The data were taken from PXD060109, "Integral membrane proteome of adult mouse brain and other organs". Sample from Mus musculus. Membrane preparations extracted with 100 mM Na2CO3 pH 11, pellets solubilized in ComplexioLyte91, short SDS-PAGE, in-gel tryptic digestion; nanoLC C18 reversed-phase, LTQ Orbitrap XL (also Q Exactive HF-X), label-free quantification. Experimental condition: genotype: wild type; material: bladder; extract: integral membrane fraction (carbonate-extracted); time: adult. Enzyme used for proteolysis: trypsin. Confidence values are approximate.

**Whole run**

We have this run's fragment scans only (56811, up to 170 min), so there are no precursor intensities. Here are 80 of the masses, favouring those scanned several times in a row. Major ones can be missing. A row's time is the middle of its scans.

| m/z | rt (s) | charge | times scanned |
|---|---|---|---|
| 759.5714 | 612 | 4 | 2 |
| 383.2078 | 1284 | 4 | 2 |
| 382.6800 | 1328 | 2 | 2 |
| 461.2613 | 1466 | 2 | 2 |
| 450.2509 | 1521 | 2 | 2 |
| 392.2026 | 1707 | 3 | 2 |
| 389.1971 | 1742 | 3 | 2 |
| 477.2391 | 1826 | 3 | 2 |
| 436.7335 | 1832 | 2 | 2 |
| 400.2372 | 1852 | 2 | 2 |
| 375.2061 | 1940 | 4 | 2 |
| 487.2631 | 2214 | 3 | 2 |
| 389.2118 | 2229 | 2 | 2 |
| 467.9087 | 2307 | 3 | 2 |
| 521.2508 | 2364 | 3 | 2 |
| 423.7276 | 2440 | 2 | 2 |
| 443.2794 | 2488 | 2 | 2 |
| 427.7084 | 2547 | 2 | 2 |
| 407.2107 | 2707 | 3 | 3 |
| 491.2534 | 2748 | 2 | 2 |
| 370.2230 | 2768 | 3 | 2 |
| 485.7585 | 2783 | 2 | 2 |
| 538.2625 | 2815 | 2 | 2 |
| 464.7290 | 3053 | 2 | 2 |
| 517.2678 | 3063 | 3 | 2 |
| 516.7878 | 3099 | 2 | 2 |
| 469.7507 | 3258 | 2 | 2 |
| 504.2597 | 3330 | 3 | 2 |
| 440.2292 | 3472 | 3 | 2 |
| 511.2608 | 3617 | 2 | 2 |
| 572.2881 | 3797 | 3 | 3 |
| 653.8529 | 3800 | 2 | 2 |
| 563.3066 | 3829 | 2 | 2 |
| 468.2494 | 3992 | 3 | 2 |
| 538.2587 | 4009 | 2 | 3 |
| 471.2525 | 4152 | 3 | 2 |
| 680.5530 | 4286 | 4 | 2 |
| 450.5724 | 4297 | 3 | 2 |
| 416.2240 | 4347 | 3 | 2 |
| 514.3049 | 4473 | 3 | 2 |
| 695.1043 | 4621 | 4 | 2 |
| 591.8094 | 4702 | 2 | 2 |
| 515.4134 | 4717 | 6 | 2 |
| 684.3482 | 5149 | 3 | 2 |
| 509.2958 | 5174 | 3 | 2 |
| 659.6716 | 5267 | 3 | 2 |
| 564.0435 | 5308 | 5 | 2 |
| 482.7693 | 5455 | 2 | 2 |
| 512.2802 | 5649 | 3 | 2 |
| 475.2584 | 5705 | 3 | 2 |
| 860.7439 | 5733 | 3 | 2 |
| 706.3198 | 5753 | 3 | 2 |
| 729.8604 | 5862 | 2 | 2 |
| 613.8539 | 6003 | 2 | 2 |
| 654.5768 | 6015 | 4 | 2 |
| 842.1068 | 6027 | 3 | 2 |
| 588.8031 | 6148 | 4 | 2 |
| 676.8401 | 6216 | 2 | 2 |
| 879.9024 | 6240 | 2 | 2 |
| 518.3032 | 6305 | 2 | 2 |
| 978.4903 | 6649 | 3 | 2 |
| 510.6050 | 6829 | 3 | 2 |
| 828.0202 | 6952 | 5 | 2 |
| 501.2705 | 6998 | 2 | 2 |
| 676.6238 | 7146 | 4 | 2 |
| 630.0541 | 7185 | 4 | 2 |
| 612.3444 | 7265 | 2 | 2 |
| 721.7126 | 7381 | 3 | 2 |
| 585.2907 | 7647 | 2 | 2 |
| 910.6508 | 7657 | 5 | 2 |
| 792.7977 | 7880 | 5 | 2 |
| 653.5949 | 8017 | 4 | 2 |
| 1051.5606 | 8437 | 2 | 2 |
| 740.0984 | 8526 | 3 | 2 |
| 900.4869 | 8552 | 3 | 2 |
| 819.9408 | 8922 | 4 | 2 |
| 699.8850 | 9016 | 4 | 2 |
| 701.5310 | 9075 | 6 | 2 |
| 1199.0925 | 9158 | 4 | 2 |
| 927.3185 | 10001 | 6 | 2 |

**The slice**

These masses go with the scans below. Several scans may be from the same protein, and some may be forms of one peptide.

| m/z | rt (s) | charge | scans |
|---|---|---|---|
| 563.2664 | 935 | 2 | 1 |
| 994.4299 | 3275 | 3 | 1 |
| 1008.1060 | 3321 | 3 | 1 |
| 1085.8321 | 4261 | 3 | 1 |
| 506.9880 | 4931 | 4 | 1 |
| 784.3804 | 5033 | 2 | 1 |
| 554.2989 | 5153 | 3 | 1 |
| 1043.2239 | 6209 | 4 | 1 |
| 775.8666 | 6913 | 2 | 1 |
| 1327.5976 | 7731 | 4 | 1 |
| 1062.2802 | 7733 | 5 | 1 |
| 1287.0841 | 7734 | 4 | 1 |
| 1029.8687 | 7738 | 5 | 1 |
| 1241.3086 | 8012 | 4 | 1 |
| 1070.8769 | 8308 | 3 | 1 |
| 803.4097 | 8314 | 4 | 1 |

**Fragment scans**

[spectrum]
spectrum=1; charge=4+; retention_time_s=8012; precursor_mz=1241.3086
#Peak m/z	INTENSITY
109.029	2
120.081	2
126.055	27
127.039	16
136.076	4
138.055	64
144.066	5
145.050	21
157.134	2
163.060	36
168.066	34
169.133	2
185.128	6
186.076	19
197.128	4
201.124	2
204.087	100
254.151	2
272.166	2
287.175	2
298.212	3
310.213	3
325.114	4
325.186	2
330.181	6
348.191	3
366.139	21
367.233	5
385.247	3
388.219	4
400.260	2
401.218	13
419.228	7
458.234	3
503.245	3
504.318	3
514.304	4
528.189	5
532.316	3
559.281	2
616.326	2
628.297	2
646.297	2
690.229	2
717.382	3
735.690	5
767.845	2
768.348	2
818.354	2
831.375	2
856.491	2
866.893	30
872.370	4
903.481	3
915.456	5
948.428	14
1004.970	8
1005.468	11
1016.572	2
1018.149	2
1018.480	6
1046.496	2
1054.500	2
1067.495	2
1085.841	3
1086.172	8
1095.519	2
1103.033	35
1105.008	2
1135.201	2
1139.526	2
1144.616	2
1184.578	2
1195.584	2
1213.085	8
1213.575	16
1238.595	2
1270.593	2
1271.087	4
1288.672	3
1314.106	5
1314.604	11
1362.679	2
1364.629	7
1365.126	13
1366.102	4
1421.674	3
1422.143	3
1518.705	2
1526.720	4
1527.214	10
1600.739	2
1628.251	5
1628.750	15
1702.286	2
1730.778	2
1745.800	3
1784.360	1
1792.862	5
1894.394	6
Suggested sequence: none found

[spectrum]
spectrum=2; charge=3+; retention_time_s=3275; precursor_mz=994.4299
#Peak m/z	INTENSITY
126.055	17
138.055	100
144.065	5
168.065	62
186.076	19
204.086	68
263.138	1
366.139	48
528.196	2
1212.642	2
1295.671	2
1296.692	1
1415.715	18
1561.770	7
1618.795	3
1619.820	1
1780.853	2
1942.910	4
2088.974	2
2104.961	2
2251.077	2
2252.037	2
Suggested sequence: no reliable match

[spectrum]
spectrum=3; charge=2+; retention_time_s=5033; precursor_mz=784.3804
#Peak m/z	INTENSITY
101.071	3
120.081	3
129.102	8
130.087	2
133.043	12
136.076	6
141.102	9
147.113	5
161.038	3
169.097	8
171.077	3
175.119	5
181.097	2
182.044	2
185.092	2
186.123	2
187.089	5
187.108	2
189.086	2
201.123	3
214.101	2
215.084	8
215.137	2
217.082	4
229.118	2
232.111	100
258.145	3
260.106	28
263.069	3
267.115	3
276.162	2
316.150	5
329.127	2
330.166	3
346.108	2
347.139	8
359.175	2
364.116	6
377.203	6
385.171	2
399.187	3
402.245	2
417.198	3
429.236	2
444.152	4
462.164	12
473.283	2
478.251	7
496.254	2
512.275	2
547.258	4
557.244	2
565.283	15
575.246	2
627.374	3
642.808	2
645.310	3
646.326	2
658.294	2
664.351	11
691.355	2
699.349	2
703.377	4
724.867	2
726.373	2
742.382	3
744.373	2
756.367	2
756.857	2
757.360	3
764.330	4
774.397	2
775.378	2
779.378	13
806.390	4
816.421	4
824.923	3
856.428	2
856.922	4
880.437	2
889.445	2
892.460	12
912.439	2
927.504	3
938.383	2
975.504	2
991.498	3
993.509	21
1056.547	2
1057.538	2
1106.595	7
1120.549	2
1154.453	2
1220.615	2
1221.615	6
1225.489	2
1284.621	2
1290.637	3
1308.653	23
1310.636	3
Suggested sequence: C[+57.0215]VSDLTLDVSTTEK
ID confidence: near certain
Assignments: {"y1-H2O": 129.102, "y1-NH3": 130.087, "a1": 133.043, "y1": 147.113, "internal VS-H2O": 169.097, "internal ST-H2O": 171.077, "internal VS": 187.108, "internal ST": 189.086, "internal DL-CO": 201.123, "internal LT": 215.137, "internal DL": 229.118, "a2": 232.111, "y2-H2O": 258.145, "b2": 260.106, "internal SDL": 316.150, "b3-H2O": 329.127, "internal DLT": 330.166, "b3": 347.139, "y3": 377.203, "internal SDLT": 417.198, "internal TLDV": 429.236, "b4-H2O": 444.152, "b4": 462.164, "y4": 478.251, "a5": 547.258, "b5-H2O": 557.244, "y5": 565.283, "b5": 575.246, "y6": 664.351, "p-H2O 2+": 775.378, "y7": 779.378, "y8": 892.460, "y9-H2O": 975.504, "y9": 993.509, "y10": 1106.595, "y11": 1221.615, "y12-H2O": 1290.637, "y12": 1308.653}
Likely also present: TDM[+15.9949]FQTVDLYEGKDM[+15.9949]AAVQR, charge 3, m/z 784.03; its peaks: y1 175.119, b2 217.082, b3 364.116, y3 402.245, y4 473.283, y6 691.355, y9 991.498

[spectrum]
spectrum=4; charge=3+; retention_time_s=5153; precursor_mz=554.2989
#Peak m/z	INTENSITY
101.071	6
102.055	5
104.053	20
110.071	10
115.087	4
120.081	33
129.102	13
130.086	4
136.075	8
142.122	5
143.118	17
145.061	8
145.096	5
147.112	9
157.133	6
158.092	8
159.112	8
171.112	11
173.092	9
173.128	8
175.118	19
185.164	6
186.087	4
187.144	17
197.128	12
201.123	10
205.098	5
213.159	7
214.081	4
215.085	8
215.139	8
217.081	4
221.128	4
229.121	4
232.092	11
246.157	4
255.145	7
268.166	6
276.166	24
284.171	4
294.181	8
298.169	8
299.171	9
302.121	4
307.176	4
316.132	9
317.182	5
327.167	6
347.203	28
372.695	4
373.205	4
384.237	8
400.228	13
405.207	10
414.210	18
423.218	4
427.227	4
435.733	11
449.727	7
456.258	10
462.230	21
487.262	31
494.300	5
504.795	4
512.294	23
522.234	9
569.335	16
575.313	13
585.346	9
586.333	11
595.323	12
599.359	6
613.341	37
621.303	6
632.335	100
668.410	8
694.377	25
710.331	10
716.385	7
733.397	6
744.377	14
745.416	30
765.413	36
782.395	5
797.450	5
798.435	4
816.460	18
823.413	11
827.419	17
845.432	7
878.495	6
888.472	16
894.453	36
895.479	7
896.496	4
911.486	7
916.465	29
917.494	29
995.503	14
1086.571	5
Suggested sequence: RGGLQTMTALGIDTAR
ID confidence: near certain
Assignments: {"imm(Q)": 101.071, "imm(M)": 104.053, "internal GL-CO": 143.118, "internal TA-CO": 145.096, "y1-NH3": 158.092, "internal GL": 171.112, "internal TA": 173.092, "y1": 175.118, "internal DT": 217.081, "y2": 246.157, "b6-H2O 2+": 298.169, "internal GLQ": 299.171, "b6 2+": 307.176, "y3": 347.203, "b7 2+": 372.695, "b4": 384.237, "b8-H2O 2+": 414.210, "b8 2+": 423.218, "b9-H2O 2+": 449.727, "y4": 462.230, "b5": 512.294, "y5": 575.313, "a6": 585.346, "b6-H2O": 595.323, "b6": 613.341, "y6": 632.335, "a7": 716.385, "b7": 744.377, "y7": 745.416, "y8-H2O": 798.435, "y8": 816.460, "b8-H2O": 827.419, "b8": 845.432, "a9": 888.472, "b9": 916.465, "y9": 917.494, "b11": 1086.571}
Likely also present: ITALDEFATK, charge 2, m/z 554.80; its peaks: y1 147.112, b2 215.139, y6 710.331, y7 823.413, y8 894.453, y9 995.503

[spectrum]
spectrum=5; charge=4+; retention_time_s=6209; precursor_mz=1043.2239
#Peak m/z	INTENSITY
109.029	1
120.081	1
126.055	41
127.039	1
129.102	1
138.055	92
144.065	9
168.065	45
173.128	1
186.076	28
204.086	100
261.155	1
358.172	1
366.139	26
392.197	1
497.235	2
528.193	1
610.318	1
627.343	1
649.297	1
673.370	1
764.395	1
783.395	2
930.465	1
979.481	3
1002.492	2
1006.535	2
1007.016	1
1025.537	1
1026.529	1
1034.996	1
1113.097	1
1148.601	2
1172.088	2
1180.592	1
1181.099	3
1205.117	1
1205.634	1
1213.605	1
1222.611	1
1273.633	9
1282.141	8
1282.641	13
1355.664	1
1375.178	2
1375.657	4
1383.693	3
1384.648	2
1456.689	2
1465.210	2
Suggested sequence: QTQVGIVQYGANVTHEFNLNK with an N-glycan of about 1810 Da, composition not settled
ID confidence: very likely
Assignments: {"imm(F)": 120.081, "y1-H2O": 129.102, "ox HexNAc fragment": 138.055, "ox HexNAc fragment": 144.065, "ox HexNAc-2H2O": 168.065, "ox HexNAc-H2O": 186.076, "ox HexNAc": 204.086, "y2": 261.155, "b3": 358.172, "ox HexHexNAc": 366.139, "b5-NH3": 497.235, "ox Hex2HexNAc": 528.193, "b6-NH3": 610.318, "b6": 627.343, "y6": 764.395, "y8": 1002.492, "Y0 2+": 1180.592, "Y0 2+ 13C": 1181.099, "Y1 2+": 1282.141, "Y1 2+ 13C": 1282.641, "Y2 2+": 1383.693, "Y2+Fuc 2+": 1456.689}

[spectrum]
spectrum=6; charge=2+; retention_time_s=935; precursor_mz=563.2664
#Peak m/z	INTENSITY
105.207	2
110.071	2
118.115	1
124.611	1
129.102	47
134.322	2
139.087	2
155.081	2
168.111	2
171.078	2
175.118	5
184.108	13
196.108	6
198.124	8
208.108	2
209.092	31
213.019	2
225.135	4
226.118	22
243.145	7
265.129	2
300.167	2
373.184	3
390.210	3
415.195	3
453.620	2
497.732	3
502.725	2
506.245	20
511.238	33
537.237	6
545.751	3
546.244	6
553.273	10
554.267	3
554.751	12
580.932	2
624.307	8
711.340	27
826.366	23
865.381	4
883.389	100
Suggested sequence: NKGDSAYNTR
ID confidence: near certain
Assignments: {"y1": 175.118, "b2-H2O": 225.135, "b2-NH3": 226.118, "b2": 243.145, "b3": 300.167, "y3-NH3": 373.184, "y3": 390.210, "b4": 415.195, "y9-NH3 2+": 497.732, "y9 2+": 506.245, "y4": 553.273, "p-H2O 2+": 554.267, "p-NH3 2+": 554.751, "y5": 624.307, "y6": 711.340, "y7": 826.366, "y8-H2O": 865.381, "y8": 883.389}

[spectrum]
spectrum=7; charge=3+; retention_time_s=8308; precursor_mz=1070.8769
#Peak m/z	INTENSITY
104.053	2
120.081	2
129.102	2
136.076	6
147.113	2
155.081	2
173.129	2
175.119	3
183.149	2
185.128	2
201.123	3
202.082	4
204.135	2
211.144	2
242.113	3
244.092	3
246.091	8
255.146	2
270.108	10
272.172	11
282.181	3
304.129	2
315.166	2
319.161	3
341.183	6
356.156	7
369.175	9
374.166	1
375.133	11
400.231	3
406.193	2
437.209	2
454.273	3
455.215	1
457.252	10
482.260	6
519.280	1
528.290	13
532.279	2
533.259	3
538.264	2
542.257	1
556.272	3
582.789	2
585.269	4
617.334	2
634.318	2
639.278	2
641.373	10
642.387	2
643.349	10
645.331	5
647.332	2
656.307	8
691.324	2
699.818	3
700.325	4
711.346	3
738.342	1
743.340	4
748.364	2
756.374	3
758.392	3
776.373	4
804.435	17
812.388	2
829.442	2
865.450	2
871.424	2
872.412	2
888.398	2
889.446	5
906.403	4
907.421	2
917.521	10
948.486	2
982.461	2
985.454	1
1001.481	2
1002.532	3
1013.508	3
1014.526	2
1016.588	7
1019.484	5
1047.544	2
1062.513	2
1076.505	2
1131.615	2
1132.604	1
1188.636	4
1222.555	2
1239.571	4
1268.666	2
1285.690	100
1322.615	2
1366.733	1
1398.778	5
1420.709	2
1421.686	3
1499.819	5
Suggested sequence: MNEPLASYLGYTVNSATIPGDVLYIAGQPR
ID confidence: near certain
Assignments: {"imm(M)": 104.053, "imm(Y)": 136.076, "internal PG": 155.081, "internal TV-CO": 173.129, "y1": 175.119, "internal PL-CO": 183.149, "internal LA": 185.128, "internal TV": 201.123, "internal NS": 202.082, "internal PL": 211.144, "internal NE": 244.092, "b2": 246.091, "y2-NH3": 255.146, "internal PGD": 270.108, "y2": 272.172, "internal PLA": 282.181, "internal TVN": 315.166, "internal PGDV": 369.175, "internal NSAT": 374.166, "b3": 375.133, "y3": 400.231, "y4": 457.252, "internal PGDVL": 482.260, "y5": 528.290, "internal PLASY": 532.279, "b5": 585.269, "b6-NH3": 639.278, "y6": 641.373, "y12 2+": 643.349, "b6": 656.307, "b7": 743.340, "y7": 804.435, "y16 2+": 829.442, "b8-H2O": 888.398, "b8": 906.403, "y8": 917.521, "b9-H2O": 1001.481, "y9": 1016.588, "b9": 1019.484, "b10": 1076.505, "y10": 1131.615, "y11": 1188.636, "b11-NH3": 1222.555, "b11": 1239.571, "y12-NH3": 1268.666, "y12": 1285.690, "b12-H2O": 1322.615, "y13": 1398.778, "b13-H2O": 1421.686, "y14": 1499.819}

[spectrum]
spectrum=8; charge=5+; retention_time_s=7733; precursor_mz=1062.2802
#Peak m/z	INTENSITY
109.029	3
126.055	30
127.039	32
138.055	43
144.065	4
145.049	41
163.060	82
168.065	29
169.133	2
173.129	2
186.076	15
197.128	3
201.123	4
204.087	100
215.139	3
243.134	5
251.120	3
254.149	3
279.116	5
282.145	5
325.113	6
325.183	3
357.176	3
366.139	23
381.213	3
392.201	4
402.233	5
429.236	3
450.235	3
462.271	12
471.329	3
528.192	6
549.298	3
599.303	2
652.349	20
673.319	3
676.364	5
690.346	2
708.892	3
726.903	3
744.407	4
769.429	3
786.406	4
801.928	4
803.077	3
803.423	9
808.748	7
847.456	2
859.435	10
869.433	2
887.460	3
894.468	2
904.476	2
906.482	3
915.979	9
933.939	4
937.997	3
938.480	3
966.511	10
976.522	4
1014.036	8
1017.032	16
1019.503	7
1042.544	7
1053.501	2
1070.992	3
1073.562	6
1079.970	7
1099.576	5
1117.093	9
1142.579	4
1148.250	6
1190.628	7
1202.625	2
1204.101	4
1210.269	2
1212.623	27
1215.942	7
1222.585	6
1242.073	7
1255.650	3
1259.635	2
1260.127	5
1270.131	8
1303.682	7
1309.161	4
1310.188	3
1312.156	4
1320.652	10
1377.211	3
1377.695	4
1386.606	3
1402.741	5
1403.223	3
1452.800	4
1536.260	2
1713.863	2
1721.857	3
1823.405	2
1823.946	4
Suggested sequence: VTLDFN[+1864.6342]LTDPENGPVLDDALPNSVHGHIPFAK
ID confidence: very likely
Assignments: {"ox HexNAc fragment": 138.055, "ox HexNAc fragment": 144.065, "ox HexNAc-2H2O": 168.065, "internal PV-CO": 169.133, "a2": 173.129, "ox HexNAc-H2O": 186.076, "internal PV": 197.128, "b2": 201.123, "ox HexNAc": 204.087, "internal TL": 215.139, "internal GPV": 254.149, "ox HexHexNAc": 366.139, "b4": 429.236, "y4": 462.271, "ox Hex2HexNAc": 528.192, "y12 2+": 652.349, "b6-NH3": 673.319, "y19 3+": 676.364, "b6": 690.346, "y13 2+": 708.892, "y14 2+": 744.407, "y7": 769.429, "b7-NH3": 786.406, "y15 2+": 801.928, "b7": 803.423, "y23 3+": 808.748, "y16 2+": 859.435, "b8-NH3": 887.460, "b8": 904.476, "y8": 906.482, "y17 2+": 915.979, "y19 2+": 1014.036, "b9": 1019.503, "y20 2+": 1042.544, "y21 2+": 1099.576, "Y0 3+": 1148.250, "y23-NH3 2+": 1204.101, "y23 2+": 1212.623, "Y1 3+": 1215.942, "y24 2+": 1270.131, "y12": 1303.682, "y25-NH3 2+": 1312.156, "y25 2+": 1320.652, "y26 2+": 1377.211, "Y0 2+": 1721.857, "Y1 2+": 1823.405}

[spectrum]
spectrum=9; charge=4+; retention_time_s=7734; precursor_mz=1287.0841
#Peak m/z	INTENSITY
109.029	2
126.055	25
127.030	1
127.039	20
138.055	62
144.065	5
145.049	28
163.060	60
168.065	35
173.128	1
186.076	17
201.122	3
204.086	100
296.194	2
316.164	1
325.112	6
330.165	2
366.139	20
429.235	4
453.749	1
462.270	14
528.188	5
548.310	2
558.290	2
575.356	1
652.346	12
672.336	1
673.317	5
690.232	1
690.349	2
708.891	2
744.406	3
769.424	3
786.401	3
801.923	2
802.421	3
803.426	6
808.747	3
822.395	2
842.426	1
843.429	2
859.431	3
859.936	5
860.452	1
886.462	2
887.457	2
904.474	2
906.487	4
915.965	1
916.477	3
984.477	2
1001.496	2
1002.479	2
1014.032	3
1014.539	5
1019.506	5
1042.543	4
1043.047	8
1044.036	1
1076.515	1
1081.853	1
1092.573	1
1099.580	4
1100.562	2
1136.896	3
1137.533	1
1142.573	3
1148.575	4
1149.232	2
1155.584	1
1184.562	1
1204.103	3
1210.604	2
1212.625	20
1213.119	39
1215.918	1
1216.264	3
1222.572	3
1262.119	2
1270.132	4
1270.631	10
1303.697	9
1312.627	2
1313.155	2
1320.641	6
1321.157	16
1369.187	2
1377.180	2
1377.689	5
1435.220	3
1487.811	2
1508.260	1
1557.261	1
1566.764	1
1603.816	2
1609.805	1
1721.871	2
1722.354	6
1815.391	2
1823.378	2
Suggested sequence: VTLDFN[+1702.5813]LTDPENGPVLDDALPNSVHGHIPFAK
ID confidence: very likely
Assignments: {"ox HexNAc fragment": 138.055, "ox HexNAc fragment": 144.065, "ox HexNAc-2H2O": 168.065, "a2": 173.128, "ox HexNAc-H2O": 186.076, "b2": 201.122, "ox HexNAc": 204.086, "b3-H2O": 296.194, "internal PFA": 316.164, "internal TLD": 330.165, "ox HexHexNAc": 366.139, "b4": 429.235, "y8 2+": 453.749, "y4": 462.270, "ox Hex2HexNAc": 528.188, "b5-H2O": 558.290, "y5": 575.356, "y12 2+": 652.346, "b6-H2O": 672.336, "b6-NH3": 673.317, "b6": 690.349, "y13 2+": 708.891, "y14 2+": 744.406, "y7": 769.424, "b7-NH3": 786.401, "y15 2+": 801.923, "y15 2+ 13C": 802.421, "b7": 803.426, "y23 3+": 808.747, "y16 2+": 859.431, "y16 2+ 13C": 859.936, "b8-H2O": 886.462, "b8-NH3": 887.457, "b8": 904.474, "y8": 906.487, "y17 2+": 915.965, "b9-H2O": 1001.496, "b9-NH3": 1002.479, "y19 2+": 1014.032, "y19 2+ 13C": 1014.539, "b9": 1019.506, "y20 2+": 1042.543, "y20 2+ 13C": 1043.047, "y21 2+": 1099.580, "y22-NH3 2+": 1155.584, "y23-NH3 2+": 1204.103, "y23 2+": 1212.625, "y23 2+ 13C": 1213.119, "Y1 3+": 1215.918, "Y1 3+ 13C": 1216.264, "y24 2+": 1270.132, "y24 2+ 13C": 1270.631, "y12": 1303.697, "y25 2+": 1320.641, "y26 2+": 1377.180, "y26 2+ 13C": 1377.689, "y14": 1487.811, "Y0 2+": 1721.871, "Y1 2+": 1823.378}

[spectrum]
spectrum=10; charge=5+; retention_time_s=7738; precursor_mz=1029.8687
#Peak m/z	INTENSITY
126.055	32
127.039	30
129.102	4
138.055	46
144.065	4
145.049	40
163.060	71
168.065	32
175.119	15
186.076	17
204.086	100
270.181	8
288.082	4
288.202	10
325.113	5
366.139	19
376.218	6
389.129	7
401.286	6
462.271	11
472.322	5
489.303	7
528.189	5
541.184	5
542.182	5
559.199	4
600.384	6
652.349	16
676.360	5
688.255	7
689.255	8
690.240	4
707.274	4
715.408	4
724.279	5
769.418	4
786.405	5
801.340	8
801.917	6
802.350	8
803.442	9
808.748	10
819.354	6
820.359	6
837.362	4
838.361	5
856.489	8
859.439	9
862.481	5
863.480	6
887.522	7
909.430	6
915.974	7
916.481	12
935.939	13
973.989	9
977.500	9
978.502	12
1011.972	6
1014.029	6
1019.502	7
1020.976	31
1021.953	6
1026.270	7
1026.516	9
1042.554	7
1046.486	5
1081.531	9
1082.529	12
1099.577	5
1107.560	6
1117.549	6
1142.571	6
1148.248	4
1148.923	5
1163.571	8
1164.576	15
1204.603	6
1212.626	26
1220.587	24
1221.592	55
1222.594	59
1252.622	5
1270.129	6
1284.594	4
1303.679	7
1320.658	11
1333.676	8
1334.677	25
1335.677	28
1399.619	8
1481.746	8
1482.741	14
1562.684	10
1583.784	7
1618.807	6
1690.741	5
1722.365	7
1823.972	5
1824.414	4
Suggested sequence: unassigned

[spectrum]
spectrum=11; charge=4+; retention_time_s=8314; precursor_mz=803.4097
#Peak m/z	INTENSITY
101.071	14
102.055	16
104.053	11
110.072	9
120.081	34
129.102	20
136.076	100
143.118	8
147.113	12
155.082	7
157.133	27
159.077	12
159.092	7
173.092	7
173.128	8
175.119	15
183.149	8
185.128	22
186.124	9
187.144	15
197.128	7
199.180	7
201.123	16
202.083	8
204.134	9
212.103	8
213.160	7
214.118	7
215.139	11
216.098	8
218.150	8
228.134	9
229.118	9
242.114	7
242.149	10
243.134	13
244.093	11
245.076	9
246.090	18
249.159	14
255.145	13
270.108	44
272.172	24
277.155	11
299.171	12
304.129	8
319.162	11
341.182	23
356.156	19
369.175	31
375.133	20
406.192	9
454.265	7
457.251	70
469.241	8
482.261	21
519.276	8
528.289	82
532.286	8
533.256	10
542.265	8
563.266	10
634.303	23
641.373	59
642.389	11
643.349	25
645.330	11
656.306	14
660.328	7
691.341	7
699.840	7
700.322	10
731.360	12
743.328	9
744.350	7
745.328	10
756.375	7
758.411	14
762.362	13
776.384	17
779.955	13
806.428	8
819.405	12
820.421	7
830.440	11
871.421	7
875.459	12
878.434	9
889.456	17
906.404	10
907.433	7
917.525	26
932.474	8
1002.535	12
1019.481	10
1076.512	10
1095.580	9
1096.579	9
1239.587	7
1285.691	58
The same neutral mass as scan 7, in a different charge state and at about the same time. The peaks in common include scan 7's y1, y2, y4, y5, y6, y8, y12 and y12 2+.
Suggested sequence: MNEPLASYLGYTVNSATIPGDVLYIAGQPR
ID confidence: near certain
Assignments: {"imm(Q)": 101.071, "imm(E)": 102.055, "imm(M)": 104.053, "imm(Y)": 136.076, "y1": 175.119, "internal IAG": 242.149, "b2": 246.090, "y2-NH3": 255.145, "internal PGD": 270.108, "y2": 272.172, "internal PGDV": 369.175, "b3": 375.133, "y4": 457.251, "internal PGDVL": 482.261, "y5": 528.289, "y6": 641.373, "y12 2+": 643.349, "b6": 656.306, "b8": 906.404, "y8": 917.525, "b9": 1019.481, "b10": 1076.512, "y21 2+": 1096.579, "y12": 1285.691}

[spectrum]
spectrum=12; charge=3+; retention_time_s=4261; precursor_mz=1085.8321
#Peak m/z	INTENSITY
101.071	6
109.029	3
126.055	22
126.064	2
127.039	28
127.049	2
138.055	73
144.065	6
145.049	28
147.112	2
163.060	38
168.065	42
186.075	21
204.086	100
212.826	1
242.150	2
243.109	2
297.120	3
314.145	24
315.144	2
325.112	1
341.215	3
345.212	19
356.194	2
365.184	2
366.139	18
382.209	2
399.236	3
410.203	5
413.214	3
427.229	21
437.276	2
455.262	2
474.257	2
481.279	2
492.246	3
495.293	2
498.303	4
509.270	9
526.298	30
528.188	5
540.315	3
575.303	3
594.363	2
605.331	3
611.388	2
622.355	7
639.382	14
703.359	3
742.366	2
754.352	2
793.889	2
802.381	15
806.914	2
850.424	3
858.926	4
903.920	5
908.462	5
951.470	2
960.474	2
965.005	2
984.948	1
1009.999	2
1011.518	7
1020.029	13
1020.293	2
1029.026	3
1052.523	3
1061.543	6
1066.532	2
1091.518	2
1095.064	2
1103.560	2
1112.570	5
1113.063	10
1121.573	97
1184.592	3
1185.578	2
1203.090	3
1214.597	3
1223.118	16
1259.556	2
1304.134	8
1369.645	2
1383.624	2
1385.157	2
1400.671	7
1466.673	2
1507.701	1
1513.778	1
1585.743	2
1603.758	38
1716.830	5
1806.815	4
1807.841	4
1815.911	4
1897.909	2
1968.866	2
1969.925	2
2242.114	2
Suggested sequence: ANQIVIPHN[+1216.4229]TTFQTEPTK
ID confidence: very likely
Assignments: {"imm(Q)": 101.071, "ox HexNAc fragment": 138.055, "ox HexNAc fragment": 144.065, "y1": 147.112, "ox HexNAc-2H2O": 168.065, "ox HexNAc-H2O": 186.075, "ox HexNAc": 204.086, "internal QI": 242.150, "internal NQ": 243.109, "b3-NH3": 297.120, "b3": 314.145, "internal QIV": 341.215, "y3": 345.212, "internal NQI": 356.194, "ox HexHexNAc": 366.139, "a4": 399.236, "b4-NH3": 410.203, "b4": 427.229, "internal NQIV": 455.262, "y4": 474.257, "a5": 498.303, "b5-NH3": 509.270, "b5": 526.298, "ox Hex2HexNAc": 528.188, "y5": 575.303, "a6": 611.388, "b6-NH3": 622.355, "b6": 639.382, "y6": 703.359, "y14 2+": 806.914, "y7": 850.424, "y8": 951.470, "Y0 2+": 1020.029, "y9": 1052.523, "Y1 2+": 1121.573, "Y2 2+": 1223.118, "Y3 2+": 1304.134, "Y4 2+": 1385.157, "y12": 1400.671, "y13": 1513.778, "Y1": 2242.114}

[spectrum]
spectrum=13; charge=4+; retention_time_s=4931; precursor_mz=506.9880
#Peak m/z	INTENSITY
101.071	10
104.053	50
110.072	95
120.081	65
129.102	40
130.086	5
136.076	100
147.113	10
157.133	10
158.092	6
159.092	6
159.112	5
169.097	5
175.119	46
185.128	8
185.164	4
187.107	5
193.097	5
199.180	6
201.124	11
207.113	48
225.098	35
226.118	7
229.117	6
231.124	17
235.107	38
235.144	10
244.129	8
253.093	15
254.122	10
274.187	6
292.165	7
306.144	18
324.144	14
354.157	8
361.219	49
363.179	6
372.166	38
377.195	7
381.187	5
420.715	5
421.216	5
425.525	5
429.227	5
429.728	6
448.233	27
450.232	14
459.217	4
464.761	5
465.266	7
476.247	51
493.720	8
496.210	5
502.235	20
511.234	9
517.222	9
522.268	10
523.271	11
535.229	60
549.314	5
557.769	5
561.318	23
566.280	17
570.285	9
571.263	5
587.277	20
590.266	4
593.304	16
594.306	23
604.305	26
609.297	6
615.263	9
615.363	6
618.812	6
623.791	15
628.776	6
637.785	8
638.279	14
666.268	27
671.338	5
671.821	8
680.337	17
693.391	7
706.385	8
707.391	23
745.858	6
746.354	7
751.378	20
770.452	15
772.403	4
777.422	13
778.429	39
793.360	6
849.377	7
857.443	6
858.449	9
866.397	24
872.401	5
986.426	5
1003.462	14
Suggested sequence: HSFYMLDKHDFQDSVR
ID confidence: near certain
Assignments: {"imm(Q)": 101.071, "imm(M)": 104.053, "imm(H)": 110.072, "imm(F)": 120.081, "imm(Y)": 136.076, "y1-NH3": 158.092, "internal SV-CO": 159.112, "internal SV-H2O": 169.097, "y1": 175.119, "internal SV": 187.107, "internal LD-CO": 201.124, "b2": 225.098, "internal LD": 229.117, "internal DK": 244.129, "internal HD": 253.093, "y2": 274.187, "b3-H2O": 354.157, "y3": 361.219, "b3": 372.166, "internal DKH": 381.187, "b10 3+": 425.525, "y4-NH3": 459.217, "y4": 476.247, "y8-NH3 2+": 493.720, "y8 2+": 502.235, "b4-H2O": 517.222, "b4": 535.229, "y9-NH3 2+": 557.769, "y9 2+": 566.280, "b9-H2O 2+": 571.263, "y5-NH3": 587.277, "y5": 604.305, "y10 2+": 623.791, "b10-H2O 2+": 628.776, "b10 2+": 637.785, "a5": 638.279, "b5": 666.268, "y11-NH3 2+": 671.821, "y11 2+": 680.337, "y12 2+": 745.858, "y12 2+ 13C": 746.354, "y6": 751.378, "y7-NH3": 849.377, "y7": 866.397, "y8-NH3": 986.426, "y8": 1003.462}
Likely also present: AYALAFAER, charge 2, m/z 506.27; its peaks: b2 235.107, b3 306.144, y4 522.268, y5 593.304, y6 706.385, y7 777.422

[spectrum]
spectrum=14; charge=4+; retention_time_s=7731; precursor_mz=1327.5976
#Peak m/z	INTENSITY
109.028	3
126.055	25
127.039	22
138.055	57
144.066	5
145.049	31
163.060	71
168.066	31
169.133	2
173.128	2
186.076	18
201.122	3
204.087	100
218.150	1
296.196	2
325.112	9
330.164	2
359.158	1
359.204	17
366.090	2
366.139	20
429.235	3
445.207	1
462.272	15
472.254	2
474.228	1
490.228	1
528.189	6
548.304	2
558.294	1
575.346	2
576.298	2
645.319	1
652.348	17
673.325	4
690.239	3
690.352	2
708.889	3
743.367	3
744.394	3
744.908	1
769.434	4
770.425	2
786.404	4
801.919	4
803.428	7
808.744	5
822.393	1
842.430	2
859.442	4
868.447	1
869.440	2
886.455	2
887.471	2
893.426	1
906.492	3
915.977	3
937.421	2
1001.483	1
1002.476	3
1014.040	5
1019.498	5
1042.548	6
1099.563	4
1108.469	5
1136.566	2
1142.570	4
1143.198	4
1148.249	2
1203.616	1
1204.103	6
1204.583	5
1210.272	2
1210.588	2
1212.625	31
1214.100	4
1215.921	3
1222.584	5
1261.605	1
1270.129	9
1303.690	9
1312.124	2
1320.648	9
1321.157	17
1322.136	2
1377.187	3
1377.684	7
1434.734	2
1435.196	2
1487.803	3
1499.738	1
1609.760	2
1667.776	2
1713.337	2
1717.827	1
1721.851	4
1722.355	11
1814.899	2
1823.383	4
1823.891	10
Suggested sequence: VTLDFN[+1864.6342]LTDPENGPVLDDALPNSVHGHIPFAK
ID confidence: very likely
Assignments: {"ox HexNAc fragment": 138.055, "ox HexNAc fragment": 144.066, "ox HexNAc-2H2O": 168.066, "a2": 173.128, "ox HexNAc-H2O": 186.076, "b2": 201.122, "ox HexNAc": 204.087, "y2": 218.150, "b3-H2O": 296.196, "internal TLD": 330.164, "ox HexHexNAc": 366.139, "b4": 429.235, "y4": 462.272, "internal LDFN": 490.228, "ox Hex2HexNAc": 528.189, "a5": 548.304, "b5-H2O": 558.294, "y5": 575.346, "b5": 576.298, "y12 2+": 652.348, "b6-NH3": 673.325, "b6": 690.352, "y13 2+": 708.889, "y7": 769.434, "b7-NH3": 786.404, "y15 2+": 801.919, "b7": 803.428, "y23 3+": 808.744, "y16 2+": 859.442, "b8-H2O": 886.455, "y8": 906.492, "y17 2+": 915.977, "b9-H2O": 1001.483, "b9-NH3": 1002.476, "y19 2+": 1014.040, "b9": 1019.498, "y20 2+": 1042.548, "y21 2+": 1099.563, "Y0 3+": 1148.249, "y23-H2O 2+": 1203.616, "y23-NH3 2+": 1204.103, "y23 2+": 1212.625, "Y1 3+": 1215.921, "y24-NH3 2+": 1261.605, "y24 2+": 1270.129, "y12": 1303.690, "y25-NH3 2+": 1312.124, "y25 2+": 1320.648, "y25 2+ 13C": 1321.157, "y26 2+": 1377.187, "y26 2+ 13C": 1377.684, "y14": 1487.803, "Y0 2+": 1721.851, "Y0 2+ 13C": 1722.355, "Y1 2+": 1823.383, "b17-NH3": 1823.891}

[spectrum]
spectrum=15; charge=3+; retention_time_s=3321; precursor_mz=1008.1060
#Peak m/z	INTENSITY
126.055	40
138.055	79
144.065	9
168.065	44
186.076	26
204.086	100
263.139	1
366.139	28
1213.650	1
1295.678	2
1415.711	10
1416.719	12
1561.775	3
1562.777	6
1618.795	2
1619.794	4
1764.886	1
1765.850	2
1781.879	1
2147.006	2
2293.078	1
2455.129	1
Suggested sequence: unidentified

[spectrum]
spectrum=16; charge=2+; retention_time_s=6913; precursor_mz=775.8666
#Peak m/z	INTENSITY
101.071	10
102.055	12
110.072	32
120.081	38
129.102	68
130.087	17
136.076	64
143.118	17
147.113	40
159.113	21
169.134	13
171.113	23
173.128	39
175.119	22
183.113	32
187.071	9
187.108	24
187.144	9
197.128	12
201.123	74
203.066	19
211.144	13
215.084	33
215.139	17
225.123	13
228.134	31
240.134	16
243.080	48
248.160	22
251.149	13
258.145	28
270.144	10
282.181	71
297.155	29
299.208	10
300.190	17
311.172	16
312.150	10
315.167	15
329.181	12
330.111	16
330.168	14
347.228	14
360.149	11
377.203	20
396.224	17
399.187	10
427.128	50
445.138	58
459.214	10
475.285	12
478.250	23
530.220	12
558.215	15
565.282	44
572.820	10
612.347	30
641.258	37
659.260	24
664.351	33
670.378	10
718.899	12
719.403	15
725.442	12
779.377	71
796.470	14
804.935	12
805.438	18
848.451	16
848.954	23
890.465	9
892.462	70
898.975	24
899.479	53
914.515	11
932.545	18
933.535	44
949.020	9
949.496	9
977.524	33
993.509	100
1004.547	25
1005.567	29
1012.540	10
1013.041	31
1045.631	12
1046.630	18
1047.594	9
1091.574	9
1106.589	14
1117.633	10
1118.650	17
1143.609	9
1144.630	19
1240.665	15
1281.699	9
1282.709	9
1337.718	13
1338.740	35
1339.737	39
Against scan 3, the neutral mass is about 17.03 Da lighter. Recurring here: scan 3's y3, y4, y5, y6, y7, y8, y9 and y10. Shifted by that mass: that scan's b2 to 243.080, b3 to 330.111, b4 to 445.138.
Suggested sequence: C[+39.9949]VSDLTLDVSTTEK
ID confidence: likely
Assignments: {"imm(E)": 102.055, "y1-H2O": 129.102, "y1-NH3": 130.087, "y1": 147.113, "a2": 215.084, "b2": 243.080, "y2-H2O": 258.145, "b3": 330.111, "internal DLT": 330.168, "y3": 377.203, "b4-H2O": 427.128, "b4": 445.138, "y4": 478.250, "y5": 565.282, "b6-H2O": 641.258, "y6": 664.351, "y7": 779.377, "y8": 892.462, "y9": 993.509, "y10": 1106.589}

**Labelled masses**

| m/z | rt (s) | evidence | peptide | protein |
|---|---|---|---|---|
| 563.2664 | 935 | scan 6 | NKGDSAYNTR | Itga1 |
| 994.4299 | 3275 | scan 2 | unknown | - |
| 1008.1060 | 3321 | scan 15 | unknown | - |
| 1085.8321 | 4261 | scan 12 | ANQIVIPHN[+1216.4229]TTFQTEPTK | Itga1 |
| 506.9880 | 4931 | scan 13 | HSFYMLDKHDFQDSVR | Itga1 |
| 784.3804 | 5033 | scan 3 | C[+57.0215]VSDLTLDVSTTEK | Itga1 |
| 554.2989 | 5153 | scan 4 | RGGLQTMTALGIDTAR | Itga1 |
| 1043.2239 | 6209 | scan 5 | QTQVGIVQYGANVTHEFNLNK with an N-glycan of about 1810 Da, composition not settled | Itga1 |
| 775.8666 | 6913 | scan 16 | C[+39.9949]VSDLTLDVSTTEK (uncertain) | Itga1, if the peptide is right |
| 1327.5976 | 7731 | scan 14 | VTLDFN[+1864.6342]LTDPENGPVLDDALPNSVHGHIPFAK | Itga1 |
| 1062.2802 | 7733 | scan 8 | VTLDFN[+1864.6342]LTDPENGPVLDDALPNSVHGHIPFAK | Itga1 |
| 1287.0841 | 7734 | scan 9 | VTLDFN[+1702.5813]LTDPENGPVLDDALPNSVHGHIPFAK | Itga1 |
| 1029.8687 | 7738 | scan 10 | unknown | - |
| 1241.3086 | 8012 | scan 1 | unknown | - |
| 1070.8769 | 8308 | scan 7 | MNEPLASYLGYTVNSATIPGDVLYIAGQPR | Itga1 |
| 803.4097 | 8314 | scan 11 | MNEPLASYLGYTVNSATIPGDVLYIAGQPR | Itga1 |

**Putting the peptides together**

- Scans 3, 4, 5, 6, 7, 8, 9, 11, 12, 13 and 14: 8 peptides of Integrin alpha-1 (Itga1, Q3V3R4). These scans cover residues 206-226, 243-258, 410-457, 758-805, 813-826 and 846-855 of its 1179 residues. Scan 16 may belong here too.